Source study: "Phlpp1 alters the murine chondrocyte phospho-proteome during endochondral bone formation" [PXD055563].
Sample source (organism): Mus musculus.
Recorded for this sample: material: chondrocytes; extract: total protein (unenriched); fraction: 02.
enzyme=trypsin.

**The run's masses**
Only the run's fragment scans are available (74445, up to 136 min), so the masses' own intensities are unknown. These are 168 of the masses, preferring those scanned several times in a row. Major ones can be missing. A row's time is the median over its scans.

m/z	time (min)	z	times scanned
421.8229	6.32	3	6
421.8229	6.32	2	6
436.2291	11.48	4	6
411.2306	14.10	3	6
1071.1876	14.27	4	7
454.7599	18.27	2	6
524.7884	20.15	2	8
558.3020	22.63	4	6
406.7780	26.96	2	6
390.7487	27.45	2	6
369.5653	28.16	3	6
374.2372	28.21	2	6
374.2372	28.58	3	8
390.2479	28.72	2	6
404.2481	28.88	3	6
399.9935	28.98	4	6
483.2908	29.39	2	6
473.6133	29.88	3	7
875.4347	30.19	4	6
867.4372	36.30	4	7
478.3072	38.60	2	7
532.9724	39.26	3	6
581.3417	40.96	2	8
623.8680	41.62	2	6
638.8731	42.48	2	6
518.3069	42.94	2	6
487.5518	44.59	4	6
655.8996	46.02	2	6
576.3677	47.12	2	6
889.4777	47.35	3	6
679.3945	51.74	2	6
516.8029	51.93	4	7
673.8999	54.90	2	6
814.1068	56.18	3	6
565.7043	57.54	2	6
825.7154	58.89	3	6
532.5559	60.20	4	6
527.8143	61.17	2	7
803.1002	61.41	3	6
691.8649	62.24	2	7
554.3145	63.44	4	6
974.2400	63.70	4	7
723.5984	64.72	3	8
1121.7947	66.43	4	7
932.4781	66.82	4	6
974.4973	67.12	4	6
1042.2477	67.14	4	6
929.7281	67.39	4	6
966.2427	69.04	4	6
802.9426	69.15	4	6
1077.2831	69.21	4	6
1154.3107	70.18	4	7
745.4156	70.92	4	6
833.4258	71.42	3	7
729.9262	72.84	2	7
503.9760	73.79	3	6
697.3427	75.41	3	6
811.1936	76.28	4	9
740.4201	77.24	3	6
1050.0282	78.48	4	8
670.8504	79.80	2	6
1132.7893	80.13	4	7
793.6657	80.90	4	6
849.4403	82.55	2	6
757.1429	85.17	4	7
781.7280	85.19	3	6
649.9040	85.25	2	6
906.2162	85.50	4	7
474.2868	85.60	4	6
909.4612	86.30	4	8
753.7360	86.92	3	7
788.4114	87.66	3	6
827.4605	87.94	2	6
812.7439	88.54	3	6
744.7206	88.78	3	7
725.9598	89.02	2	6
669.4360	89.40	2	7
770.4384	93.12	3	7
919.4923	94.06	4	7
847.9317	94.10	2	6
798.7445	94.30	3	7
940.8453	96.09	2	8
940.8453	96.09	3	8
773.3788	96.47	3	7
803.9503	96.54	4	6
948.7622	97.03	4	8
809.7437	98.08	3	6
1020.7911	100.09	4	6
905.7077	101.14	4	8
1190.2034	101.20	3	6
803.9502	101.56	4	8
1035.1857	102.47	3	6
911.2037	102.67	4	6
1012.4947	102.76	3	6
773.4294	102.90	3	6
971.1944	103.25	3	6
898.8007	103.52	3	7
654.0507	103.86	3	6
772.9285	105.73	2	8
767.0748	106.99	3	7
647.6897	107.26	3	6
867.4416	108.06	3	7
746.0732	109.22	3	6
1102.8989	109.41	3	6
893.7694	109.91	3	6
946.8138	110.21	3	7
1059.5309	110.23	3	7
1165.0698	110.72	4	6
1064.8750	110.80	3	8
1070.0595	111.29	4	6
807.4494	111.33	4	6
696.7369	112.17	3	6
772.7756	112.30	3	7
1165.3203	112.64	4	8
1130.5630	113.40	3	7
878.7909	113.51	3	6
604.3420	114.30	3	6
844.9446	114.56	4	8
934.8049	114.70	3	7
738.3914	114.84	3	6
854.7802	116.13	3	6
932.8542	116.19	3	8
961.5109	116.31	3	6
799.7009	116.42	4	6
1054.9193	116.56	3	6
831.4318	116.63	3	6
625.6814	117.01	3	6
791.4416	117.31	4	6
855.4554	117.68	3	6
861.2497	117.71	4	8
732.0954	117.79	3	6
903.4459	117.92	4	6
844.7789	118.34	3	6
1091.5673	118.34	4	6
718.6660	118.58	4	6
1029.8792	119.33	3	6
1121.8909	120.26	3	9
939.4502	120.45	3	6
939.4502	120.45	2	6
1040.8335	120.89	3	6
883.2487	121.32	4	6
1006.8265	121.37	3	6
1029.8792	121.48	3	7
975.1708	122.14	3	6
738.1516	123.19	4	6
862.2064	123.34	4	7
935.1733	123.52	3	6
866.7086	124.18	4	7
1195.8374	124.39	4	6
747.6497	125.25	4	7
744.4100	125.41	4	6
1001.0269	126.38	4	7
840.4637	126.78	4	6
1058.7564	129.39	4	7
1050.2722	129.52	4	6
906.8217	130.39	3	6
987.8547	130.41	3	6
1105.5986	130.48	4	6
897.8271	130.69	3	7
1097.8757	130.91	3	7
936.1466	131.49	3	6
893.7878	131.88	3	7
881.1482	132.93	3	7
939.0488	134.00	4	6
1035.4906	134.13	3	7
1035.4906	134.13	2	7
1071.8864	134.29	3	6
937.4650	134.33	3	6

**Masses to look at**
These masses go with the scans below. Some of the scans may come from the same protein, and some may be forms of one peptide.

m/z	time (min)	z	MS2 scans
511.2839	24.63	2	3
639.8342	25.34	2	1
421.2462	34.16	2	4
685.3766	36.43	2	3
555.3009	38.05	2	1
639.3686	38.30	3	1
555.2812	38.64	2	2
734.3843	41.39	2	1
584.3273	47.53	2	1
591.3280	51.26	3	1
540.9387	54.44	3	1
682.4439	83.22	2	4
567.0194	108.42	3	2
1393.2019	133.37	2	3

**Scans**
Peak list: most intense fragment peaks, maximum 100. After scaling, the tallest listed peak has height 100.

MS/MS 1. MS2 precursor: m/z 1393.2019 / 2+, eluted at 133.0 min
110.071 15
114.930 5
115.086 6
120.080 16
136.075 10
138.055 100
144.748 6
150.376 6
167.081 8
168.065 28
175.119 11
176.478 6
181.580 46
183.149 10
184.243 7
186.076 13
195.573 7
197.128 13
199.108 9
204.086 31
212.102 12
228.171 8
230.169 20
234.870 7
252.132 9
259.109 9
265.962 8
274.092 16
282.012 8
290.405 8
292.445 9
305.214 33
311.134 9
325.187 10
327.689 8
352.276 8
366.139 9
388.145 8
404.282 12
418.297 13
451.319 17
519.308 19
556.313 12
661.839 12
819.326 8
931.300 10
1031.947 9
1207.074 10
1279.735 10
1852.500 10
Top hit: no reliable match

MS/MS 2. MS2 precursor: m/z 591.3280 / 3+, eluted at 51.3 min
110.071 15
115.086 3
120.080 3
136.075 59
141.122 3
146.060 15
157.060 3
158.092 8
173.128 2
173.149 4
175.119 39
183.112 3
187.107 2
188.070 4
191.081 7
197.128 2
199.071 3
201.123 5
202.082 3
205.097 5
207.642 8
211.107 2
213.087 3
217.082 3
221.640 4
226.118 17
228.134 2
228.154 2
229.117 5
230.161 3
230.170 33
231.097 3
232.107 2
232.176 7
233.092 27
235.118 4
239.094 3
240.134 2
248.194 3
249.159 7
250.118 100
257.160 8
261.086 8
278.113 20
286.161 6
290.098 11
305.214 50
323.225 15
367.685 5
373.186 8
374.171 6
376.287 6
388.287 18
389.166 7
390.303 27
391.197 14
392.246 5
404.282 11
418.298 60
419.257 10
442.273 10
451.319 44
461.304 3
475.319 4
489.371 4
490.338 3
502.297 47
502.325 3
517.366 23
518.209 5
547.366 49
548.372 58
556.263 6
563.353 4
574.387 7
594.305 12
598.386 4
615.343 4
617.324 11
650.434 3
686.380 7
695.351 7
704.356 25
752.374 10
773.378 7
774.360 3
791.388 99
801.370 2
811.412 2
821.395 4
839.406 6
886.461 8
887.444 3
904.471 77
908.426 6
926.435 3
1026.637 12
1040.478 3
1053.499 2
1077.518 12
Top hit: (tmtpro)-SSDTGSSNALPK(tmtpro) (prob. 0.99)
Annotation: 451.32 (y1) | 548.37 (y2) | 392.25 (b1) | 594.31 (b3) | 695.35 (b4) | 752.37 (b5) | 839.41 (b6) | 926.44 (b7) | 1040.48 (b8) | 821.40 (b6-18) | 908.43 (b7-18) | 811.41 (a6) | 305.21 (whole tag)

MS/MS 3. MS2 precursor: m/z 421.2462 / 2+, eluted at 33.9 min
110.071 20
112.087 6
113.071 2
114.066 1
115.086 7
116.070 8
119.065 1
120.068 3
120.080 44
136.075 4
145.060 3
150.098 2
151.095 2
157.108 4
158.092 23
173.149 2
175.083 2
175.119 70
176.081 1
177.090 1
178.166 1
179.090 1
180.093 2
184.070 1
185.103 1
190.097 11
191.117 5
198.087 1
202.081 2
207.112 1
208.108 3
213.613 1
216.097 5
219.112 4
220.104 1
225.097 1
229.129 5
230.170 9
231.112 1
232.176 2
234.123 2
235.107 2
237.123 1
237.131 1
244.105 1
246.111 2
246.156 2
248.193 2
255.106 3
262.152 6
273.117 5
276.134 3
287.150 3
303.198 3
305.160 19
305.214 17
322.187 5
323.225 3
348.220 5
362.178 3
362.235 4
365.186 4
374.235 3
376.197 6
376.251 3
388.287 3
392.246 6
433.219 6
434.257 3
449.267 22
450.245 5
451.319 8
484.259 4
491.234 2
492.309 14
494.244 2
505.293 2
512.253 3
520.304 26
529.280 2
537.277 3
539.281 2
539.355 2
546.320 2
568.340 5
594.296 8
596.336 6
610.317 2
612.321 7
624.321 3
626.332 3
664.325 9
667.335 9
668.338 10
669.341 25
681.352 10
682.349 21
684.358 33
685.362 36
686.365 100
Top hit: none found

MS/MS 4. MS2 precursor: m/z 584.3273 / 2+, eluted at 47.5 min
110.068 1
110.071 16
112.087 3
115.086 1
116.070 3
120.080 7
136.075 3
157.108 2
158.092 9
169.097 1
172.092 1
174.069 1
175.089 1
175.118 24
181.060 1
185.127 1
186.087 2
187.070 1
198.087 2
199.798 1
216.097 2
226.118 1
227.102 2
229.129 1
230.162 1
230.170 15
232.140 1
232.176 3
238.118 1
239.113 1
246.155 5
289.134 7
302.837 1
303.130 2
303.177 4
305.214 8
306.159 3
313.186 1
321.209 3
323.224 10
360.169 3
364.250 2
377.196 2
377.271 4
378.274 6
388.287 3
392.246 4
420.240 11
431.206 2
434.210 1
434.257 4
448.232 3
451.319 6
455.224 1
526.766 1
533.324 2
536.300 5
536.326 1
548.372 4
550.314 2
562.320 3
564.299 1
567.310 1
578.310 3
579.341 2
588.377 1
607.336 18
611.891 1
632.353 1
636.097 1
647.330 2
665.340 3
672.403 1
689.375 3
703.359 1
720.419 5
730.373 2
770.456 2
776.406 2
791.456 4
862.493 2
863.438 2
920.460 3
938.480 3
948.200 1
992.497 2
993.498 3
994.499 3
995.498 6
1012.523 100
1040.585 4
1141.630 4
Top hit: (tmtpro)-SSGAIAAMR (prob. 0.99)
Annotation: 175.12 (y1) | 306.16 (y2) | 377.20 (y3) | 448.23 (y4) | 632.35 (y6) | 689.38 (y7) | 776.41 (y8) | 392.25 (b1) | 536.30 (b3) | 607.34 (b4) | 720.42 (b5) | 791.46 (b6) | 862.49 (b7) | 157.11 (y1-18) | 158.09 (y1-17) | 289.13 (y2-17) | 360.17 (y3-17) | 431.21 (y4-17) | 364.25 (a1) | 579.34 (a4) | 198.09 (internal-SGA-18) | 216.10 (internal-SGA) | 313.19 (internal-GAIA) | 112.09 (imm R-17) | 305.21 (whole tag)

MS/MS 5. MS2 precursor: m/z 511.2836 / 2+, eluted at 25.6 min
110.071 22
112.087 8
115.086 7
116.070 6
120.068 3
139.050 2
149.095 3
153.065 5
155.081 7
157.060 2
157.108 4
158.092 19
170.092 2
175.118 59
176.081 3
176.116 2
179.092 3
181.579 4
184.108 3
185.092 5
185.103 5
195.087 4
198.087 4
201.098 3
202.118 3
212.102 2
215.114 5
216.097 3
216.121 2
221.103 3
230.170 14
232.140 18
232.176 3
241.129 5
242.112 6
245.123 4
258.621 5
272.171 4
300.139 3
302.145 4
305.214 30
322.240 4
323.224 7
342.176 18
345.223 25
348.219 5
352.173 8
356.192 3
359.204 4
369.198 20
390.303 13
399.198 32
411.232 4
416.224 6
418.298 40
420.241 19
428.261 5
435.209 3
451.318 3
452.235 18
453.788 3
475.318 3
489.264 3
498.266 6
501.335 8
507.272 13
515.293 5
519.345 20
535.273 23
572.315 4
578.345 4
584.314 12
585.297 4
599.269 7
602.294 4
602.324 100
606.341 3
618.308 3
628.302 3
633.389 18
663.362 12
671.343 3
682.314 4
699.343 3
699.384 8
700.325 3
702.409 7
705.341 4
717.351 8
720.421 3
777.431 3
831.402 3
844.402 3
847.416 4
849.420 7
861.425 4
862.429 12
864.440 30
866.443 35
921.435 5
Top hit: (tmtpro)-N(deam)SVGPSR (prob. 0.95)
Annotation: 175.12 (y1) | 359.20 (y3) | 416.22 (y4) | 515.29 (y5) | 602.32 (y6) | 420.24 (b1) | 507.27 (b2) | 606.34 (b3) | 663.36 (b4) | 157.11 (y1-18) | 158.09 (y1-17) | 245.12 (y2-17) | 342.18 (y3-17) | 399.20 (y4-17) | 498.27 (y5-17) | 584.31 (y6-18) | 585.30 (y6-17) | 489.26 (b2-18) | 578.35 (a3) | 242.11 (internal-GPS) | 112.09 (imm R-17) | 305.21 (whole tag)

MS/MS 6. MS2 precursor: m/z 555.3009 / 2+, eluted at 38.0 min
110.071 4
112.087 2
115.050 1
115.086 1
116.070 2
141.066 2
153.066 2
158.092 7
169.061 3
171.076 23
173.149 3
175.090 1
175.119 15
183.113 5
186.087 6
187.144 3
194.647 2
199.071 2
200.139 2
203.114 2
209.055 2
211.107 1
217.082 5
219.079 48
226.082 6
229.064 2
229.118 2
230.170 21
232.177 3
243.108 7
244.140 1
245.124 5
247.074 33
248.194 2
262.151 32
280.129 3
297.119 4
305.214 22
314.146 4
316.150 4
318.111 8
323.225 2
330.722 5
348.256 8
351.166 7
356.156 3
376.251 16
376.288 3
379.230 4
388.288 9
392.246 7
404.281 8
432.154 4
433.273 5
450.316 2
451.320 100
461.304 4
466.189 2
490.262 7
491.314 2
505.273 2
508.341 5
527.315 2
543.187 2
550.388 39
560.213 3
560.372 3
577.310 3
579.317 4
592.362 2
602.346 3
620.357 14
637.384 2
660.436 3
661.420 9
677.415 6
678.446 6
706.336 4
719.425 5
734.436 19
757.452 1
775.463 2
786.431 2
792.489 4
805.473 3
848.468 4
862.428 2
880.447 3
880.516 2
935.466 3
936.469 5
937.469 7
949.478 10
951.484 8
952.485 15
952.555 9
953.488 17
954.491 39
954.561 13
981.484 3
Top hit: DMANQVK(tmtpro) (prob. 0.95)
Annotation: 451.32 (y1) | 550.39 (y2) | 678.45 (y3) | 792.49 (y4) | 247.07 (b2) | 318.11 (b3) | 432.15 (b4) | 560.21 (b5) | 660.44 (y3-18) | 661.42 (y3-17) | 775.46 (y4-17) | 229.06 (b2-18) | 543.19 (b5-17) | 219.08 (a2) | 314.15 (internal-ANQ) | 305.21 (whole tag)

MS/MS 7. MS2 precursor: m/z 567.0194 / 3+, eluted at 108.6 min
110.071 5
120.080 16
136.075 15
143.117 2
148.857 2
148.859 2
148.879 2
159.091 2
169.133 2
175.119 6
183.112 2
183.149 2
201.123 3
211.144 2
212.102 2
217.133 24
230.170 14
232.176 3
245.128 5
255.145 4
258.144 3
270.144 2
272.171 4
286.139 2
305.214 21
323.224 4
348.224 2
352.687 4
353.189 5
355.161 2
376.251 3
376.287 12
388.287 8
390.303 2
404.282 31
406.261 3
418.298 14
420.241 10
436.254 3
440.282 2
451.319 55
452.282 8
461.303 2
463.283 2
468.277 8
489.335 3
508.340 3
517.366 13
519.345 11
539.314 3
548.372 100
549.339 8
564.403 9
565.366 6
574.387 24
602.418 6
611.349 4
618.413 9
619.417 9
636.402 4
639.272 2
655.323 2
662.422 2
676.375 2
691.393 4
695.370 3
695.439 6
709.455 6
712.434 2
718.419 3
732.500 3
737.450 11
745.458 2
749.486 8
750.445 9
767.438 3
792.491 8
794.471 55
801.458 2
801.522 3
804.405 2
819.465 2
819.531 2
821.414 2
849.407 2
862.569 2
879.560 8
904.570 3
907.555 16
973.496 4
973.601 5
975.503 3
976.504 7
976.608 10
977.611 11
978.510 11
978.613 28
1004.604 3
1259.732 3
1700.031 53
Top hit: (tmtpro)-VIGYGLPFPK(tmtpro) (prob. 0.99)
Annotation: 451.32 (y1) | 548.37 (y2) | 695.44 (y3) | 348.22 (y3(2+)) | 792.49 (y4) | 404.28 (b1) | 517.37 (b2) | 574.39 (b3) | 737.45 (b4) | 794.47 (b5) | 907.56 (b6) | 1004.60 (b7) | 376.29 (a1) | 709.46 (a4) | 879.56 (a6) | 976.61 (a7) | 183.15 (internal-LP-28) | 211.14 (internal-LP) | 217.13 (internal-PF-28) | 245.13 (internal-PF) | 120.08 (imm F) | 136.08 (imm Y) | 305.21 (whole tag) | 977.61 (a7+i)

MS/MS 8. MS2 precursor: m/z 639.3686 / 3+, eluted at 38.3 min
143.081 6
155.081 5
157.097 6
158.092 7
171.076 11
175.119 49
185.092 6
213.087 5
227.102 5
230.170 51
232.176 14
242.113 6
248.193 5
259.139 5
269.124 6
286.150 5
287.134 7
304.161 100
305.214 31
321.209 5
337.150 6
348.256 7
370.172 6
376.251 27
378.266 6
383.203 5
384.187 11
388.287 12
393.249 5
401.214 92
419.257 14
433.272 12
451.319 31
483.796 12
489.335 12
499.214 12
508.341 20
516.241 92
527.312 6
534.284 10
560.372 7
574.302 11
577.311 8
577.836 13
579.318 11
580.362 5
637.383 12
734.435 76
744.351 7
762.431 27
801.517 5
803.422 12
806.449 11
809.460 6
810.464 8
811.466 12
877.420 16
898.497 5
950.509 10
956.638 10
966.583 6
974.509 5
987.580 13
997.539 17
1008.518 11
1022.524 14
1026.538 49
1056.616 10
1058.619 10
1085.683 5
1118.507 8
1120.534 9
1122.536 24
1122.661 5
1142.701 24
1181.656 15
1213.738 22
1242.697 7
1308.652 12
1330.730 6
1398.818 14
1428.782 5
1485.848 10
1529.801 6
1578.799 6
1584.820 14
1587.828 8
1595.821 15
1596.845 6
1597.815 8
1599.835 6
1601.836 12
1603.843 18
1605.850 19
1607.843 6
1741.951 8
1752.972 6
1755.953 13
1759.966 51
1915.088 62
Top hit: (tmtpro)-NK(tmtpro)DSEPGEK(tmtpro) (prob. 0.90)
Annotation: 451.32 (y1) | 580.36 (y2) | 637.38 (y3) | 734.44 (y4) | 950.51 (y6) | 419.26 (b1) | 966.58 (b3) | 483.80 (b3(2+)) | 527.31 (b4(2+)) | 305.21 (whole tag)
Further peaks fit a co-eluting peptide: (tmtpro)-NDLDDPER (2+), giving 175.12 (y1) | 304.16 (y2) | 401.21 (y3) | 516.24 (y4) | 534.28 (b2) | 744.35 (y6) | 877.42 (b5)

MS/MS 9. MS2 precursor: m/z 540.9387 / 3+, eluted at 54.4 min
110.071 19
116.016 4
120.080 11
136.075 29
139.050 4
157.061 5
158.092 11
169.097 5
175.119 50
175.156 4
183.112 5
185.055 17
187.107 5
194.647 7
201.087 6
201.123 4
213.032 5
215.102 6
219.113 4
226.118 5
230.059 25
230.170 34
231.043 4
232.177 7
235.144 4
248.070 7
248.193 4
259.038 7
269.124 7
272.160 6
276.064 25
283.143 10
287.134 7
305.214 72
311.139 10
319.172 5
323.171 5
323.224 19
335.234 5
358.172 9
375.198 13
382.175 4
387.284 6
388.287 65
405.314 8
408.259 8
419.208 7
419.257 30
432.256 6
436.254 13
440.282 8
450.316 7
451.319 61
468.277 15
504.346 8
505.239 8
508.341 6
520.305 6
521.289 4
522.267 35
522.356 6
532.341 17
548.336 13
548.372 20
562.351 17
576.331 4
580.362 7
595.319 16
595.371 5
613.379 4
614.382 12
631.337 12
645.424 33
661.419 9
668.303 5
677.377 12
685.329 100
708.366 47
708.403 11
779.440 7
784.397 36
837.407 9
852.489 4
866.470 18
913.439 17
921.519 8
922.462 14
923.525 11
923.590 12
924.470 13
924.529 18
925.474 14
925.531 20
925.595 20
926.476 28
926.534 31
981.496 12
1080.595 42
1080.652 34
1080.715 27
Top hit: C(cam)DK(tmtpro)EVYFAER (prob. 0.99)
Annotation: 175.12 (y1) | 375.20 (y3) | 522.27 (y4) | 685.33 (y5) | 784.40 (y6) | 913.44 (y7) | 276.06 (b2) | 708.37 (b3) | 837.41 (b4) | 419.21 (b4(2+)) | 158.09 (y1-17) | 287.13 (y2-17) | 358.17 (y3-17) | 505.24 (y4-17) | 668.30 (y5-17) | 248.07 (a2) | 382.18 (internal-YFA) | 661.42 (internal-K(tmtpro)EV) | 677.38 (internal-DK(tmtpro)E) | 120.08 (imm F) | 136.08 (imm Y) | 305.21 (whole tag)

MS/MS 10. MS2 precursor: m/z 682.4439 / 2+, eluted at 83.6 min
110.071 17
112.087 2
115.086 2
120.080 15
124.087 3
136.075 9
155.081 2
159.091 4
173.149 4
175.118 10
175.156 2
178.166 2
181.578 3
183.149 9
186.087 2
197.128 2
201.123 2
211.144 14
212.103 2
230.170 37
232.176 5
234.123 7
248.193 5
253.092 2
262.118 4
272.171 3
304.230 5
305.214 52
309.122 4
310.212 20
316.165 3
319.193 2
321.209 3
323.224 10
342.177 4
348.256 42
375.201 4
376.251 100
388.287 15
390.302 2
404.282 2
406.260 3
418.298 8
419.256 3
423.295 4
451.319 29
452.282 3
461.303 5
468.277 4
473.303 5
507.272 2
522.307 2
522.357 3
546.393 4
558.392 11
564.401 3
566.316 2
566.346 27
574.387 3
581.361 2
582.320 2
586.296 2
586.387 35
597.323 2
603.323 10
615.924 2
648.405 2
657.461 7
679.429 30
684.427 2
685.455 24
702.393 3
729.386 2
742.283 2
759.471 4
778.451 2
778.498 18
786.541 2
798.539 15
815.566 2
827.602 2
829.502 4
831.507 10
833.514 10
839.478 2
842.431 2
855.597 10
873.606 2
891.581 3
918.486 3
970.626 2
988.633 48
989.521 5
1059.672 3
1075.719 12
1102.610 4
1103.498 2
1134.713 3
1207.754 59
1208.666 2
Top hit: (tmtpro)-APLVLK(tmtpro)D (prob. 0.99)
Annotation: 566.35 (y2) | 679.43 (y3) | 778.50 (y4) | 891.58 (y5) | 988.63 (y6) | 376.25 (b1) | 473.30 (b2) | 586.39 (b3) | 685.46 (b4) | 798.54 (b5) | 615.92 (b6(2+)) | 970.63 (y6-18) | 348.26 (a1) | 558.39 (a3) | 657.46 (a4) | 310.21 (internal-PLV) | 423.30 (internal-PLVL) | 855.60 (internal-PLVLK(tmtpro)) | 305.21 (whole tag)

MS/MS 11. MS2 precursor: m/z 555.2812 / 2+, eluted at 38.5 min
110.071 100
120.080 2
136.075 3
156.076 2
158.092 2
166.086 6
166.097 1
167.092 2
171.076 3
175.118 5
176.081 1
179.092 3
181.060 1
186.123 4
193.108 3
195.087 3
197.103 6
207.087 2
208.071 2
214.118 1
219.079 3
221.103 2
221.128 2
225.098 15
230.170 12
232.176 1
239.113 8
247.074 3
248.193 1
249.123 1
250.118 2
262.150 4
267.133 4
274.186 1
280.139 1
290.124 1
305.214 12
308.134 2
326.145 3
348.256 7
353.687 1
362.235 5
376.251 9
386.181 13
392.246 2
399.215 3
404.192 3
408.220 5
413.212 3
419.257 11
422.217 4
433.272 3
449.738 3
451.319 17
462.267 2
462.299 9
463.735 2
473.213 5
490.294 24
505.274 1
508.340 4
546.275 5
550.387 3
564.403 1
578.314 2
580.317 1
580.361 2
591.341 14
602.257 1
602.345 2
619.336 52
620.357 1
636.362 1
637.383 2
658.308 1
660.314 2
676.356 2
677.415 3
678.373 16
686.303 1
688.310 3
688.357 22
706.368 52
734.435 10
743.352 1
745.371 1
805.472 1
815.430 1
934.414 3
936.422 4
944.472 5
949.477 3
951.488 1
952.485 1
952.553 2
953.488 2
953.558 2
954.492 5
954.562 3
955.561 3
Top hit: (tmtpro)-GGAESHTF (prob. 0.99)
Annotation: 166.09 (y1) | 267.13 (y2) | 404.19 (y3) | 362.24 (b1) | 419.26 (b2) | 490.29 (b3) | 619.34 (b4) | 706.37 (b5) | 422.22 (b6(2+)) | 944.47 (b7) | 249.12 (y2-18) | 386.18 (y3-18) | 473.21 (y4-18) | 602.26 (y5-18) | 688.36 (b5-18) | 413.21 (b6-18(2+)) | 463.74 (b7-18(2+)) | 462.30 (a3) | 591.34 (a4) | 678.37 (a5) | 546.28 (prec-18(2+)) | 197.10 (internal-SH-28) | 207.09 (internal-SH-18) | 221.10 (internal-HT-18) | 225.10 (internal-SH) | 239.11 (internal-HT) | 308.13 (internal-SHT-18) | 326.15 (internal-SHT) | 110.07 (imm H) | 120.08 (imm F) | 305.21 (whole tag)

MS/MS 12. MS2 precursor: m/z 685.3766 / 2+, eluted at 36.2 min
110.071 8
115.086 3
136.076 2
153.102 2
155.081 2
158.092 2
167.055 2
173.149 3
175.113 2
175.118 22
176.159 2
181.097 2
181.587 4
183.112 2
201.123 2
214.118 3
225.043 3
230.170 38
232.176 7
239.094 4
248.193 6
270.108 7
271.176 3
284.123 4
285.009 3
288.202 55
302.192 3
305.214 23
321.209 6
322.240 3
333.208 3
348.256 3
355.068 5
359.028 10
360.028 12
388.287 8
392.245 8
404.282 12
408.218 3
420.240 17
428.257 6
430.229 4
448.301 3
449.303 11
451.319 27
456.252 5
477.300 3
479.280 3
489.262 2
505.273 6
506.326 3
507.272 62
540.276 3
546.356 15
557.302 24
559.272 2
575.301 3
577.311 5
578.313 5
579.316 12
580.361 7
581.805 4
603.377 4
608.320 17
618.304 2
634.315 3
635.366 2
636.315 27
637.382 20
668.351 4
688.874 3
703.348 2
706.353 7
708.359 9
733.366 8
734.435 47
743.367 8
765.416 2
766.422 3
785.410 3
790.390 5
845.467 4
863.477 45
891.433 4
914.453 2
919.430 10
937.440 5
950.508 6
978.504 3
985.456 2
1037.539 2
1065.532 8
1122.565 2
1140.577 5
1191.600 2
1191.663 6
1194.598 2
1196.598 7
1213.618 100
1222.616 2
Relative to scan 8, the neutral mass is about 546.35 Da lighter. The peaks in common include that scan's y1, y2, y3, y4 and y6. Shifted by that mass: scan 8's b3 to 420.24 (b1 here).
Top hit: (tmtpro)-DSEPGEK(tmtpro) (prob. 0.90); or (tmtpro)-SDPEGEK(tmtpro) (prob. 0.05)
Different peptides fit this precursor.
Annotation (top candidate): 451.32 (y1) | 580.36 (y2) | 637.38 (y3) | 734.44 (y4) | 863.48 (y5) | 950.51 (y6) | 420.24 (b1) | 507.27 (b2) | 636.32 (b3) | 733.37 (b4) | 790.39 (b5) | 919.43 (b6) | 845.47 (y5-18) | 489.26 (b2-18) | 618.30 (b3-18) | 392.25 (a1) | 479.28 (a2) | 608.32 (a3) | 891.43 (a6) | 284.12 (internal-EPG) | 305.21 (whole tag)

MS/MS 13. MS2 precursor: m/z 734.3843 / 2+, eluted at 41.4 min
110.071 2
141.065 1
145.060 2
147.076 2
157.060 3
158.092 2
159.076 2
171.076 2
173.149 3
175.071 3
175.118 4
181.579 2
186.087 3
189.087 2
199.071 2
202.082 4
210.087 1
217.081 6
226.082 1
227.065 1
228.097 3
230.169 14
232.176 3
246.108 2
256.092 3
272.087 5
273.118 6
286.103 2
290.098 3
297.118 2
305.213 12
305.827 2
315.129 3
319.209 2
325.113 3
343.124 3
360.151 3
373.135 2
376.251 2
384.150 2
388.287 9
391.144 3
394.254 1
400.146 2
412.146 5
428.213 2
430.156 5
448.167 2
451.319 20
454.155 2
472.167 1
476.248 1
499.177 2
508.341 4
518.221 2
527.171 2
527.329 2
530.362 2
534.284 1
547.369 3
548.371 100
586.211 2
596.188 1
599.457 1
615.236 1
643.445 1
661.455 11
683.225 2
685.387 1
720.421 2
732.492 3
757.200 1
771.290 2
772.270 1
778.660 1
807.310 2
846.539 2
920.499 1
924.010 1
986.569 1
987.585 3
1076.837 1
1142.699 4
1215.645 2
Against scan 2, this peptide measures about 304.21 Da lighter. Recurring here: scan 2's y1 and y2. Shifted by that mass: scan 2's b3 to 290.10, b4 to 391.14, b5 to 448.17.
Top hit: SSDTGSSNALPK(tmtpro) (prob. 0.99)
Annotation: 451.32 (y1) | 548.37 (y2) | 661.46 (y3) | 732.49 (y4) | 846.54 (y5) | 175.07 (b2) | 290.10 (b3) | 391.14 (b4) | 448.17 (b5) | 807.31 (b9) | 530.36 (y2-18) | 643.45 (y3-18) | 157.06 (b2-18) | 272.09 (b3-18) | 373.14 (b4-18) | 430.16 (b5-18) | 147.08 (a2) | 141.07 (internal-TG-18) | 145.06 (internal-GS) | 158.09 (internal-NA-28) | 159.08 (internal-TG) | 186.09 (internal-NA) | 189.09 (internal-DT-28) | 199.07 (internal-DT-18) | 202.08 (internal-SN) | 217.08 (internal-DT) | 228.10 (internal-TGS-18) | 246.11 (internal-TGS) | 273.12 (internal-SNA) | 360.15 (internal-SSNA) | 305.21 (whole tag)

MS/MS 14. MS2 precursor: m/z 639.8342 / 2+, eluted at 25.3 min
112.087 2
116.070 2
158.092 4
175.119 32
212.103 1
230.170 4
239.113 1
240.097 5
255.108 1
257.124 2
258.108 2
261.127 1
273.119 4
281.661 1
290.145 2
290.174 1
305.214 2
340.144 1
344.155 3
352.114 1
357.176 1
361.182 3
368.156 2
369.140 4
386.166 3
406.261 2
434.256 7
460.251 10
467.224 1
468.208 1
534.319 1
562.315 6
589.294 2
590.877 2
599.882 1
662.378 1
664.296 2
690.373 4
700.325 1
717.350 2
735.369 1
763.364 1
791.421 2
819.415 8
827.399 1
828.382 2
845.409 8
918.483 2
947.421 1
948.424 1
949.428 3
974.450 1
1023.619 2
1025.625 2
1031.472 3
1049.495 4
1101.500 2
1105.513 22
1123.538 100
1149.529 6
Top hit: (tmtpro)-EQQEVADR (prob. 0.99)
Annotation: 175.12 (y1) | 290.15 (y2) | 361.18 (y3) | 460.25 (y4) | 589.29 (y5) | 717.35 (y6) | 845.41 (y7) | 434.26 (b1) | 562.32 (b2) | 690.37 (b3) | 819.42 (b4) | 918.48 (b5) | 158.09 (y1-17) | 273.12 (y2-17) | 344.16 (y3-17) | 700.33 (y6-17) | 827.40 (y7-18) | 828.38 (y7-17) | 406.26 (a1) | 534.32 (a2) | 662.38 (a3) | 791.42 (a4) | 357.18 (internal-QEV) | 368.16 (internal-QQE-18) | 386.17 (internal-QQE) | 112.09 (imm R-17) | 305.21 (whole tag)

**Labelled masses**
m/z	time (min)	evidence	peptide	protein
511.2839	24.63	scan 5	(tmtpro)-N(deam)SVGPSR	Dnajb4
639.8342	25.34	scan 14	(tmtpro)-EQQEVADR	Rbbp9
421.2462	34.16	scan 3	no label	-
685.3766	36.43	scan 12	(tmtpro)-DSEPGEK(tmtpro)	Sfr1
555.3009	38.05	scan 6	DMANQVK(tmtpro)	Park7
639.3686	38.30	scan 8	(tmtpro)-NK(tmtpro)DSEPGEK(tmtpro)	Sfr1
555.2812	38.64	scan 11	(tmtpro)-GGAESHTF	Crip1
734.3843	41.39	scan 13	SSDTGSSNALPK(tmtpro)	Sfr1
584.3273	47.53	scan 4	(tmtpro)-SSGAIAAMR	Rbbp9
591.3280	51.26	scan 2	(tmtpro)-SSDTGSSNALPK(tmtpro)	Sfr1
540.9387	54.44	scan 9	C(cam)DK(tmtpro)EVYFAER	Crip1
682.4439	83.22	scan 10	(tmtpro)-APLVLK(tmtpro)D	Park7
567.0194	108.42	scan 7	(tmtpro)-VIGYGLPFPK(tmtpro)	Dnajb4
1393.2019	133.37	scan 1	no label	-

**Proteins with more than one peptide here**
- Scans 2, 8, 12 and 13: 3 peptides of Swi5-dependent recombination DNA repair protein 1 homolog (Sfr1, Q8BP27). These scans cover residues 183-191 and 203-214 of its 319 residues.
- Scans 4 and 14: 2 peptides of Serine hydrolase RBBP9 (Rbbp9, O88851). These scans cover residues 75-83 and 145-152 of its 186 residues.
- Scans 5 and 7: 2 peptides of DnaJ homolog subfamily B member 4 (Dnajb4, Q9D832). These scans cover residues 147-153 and 293-302 of its 337 residues.
- Scans 6 and 10: 2 peptides of Parkinson disease protein 7 homolog (Park7, Q99LX0). These scans cover residues 176-189 of its 189 residues.
- Scans 9 and 11: 2 peptides of Cysteine-rich protein 1 (Crip1, P63254). These scans cover residues 7-16 and 69-76 of its 77 residues.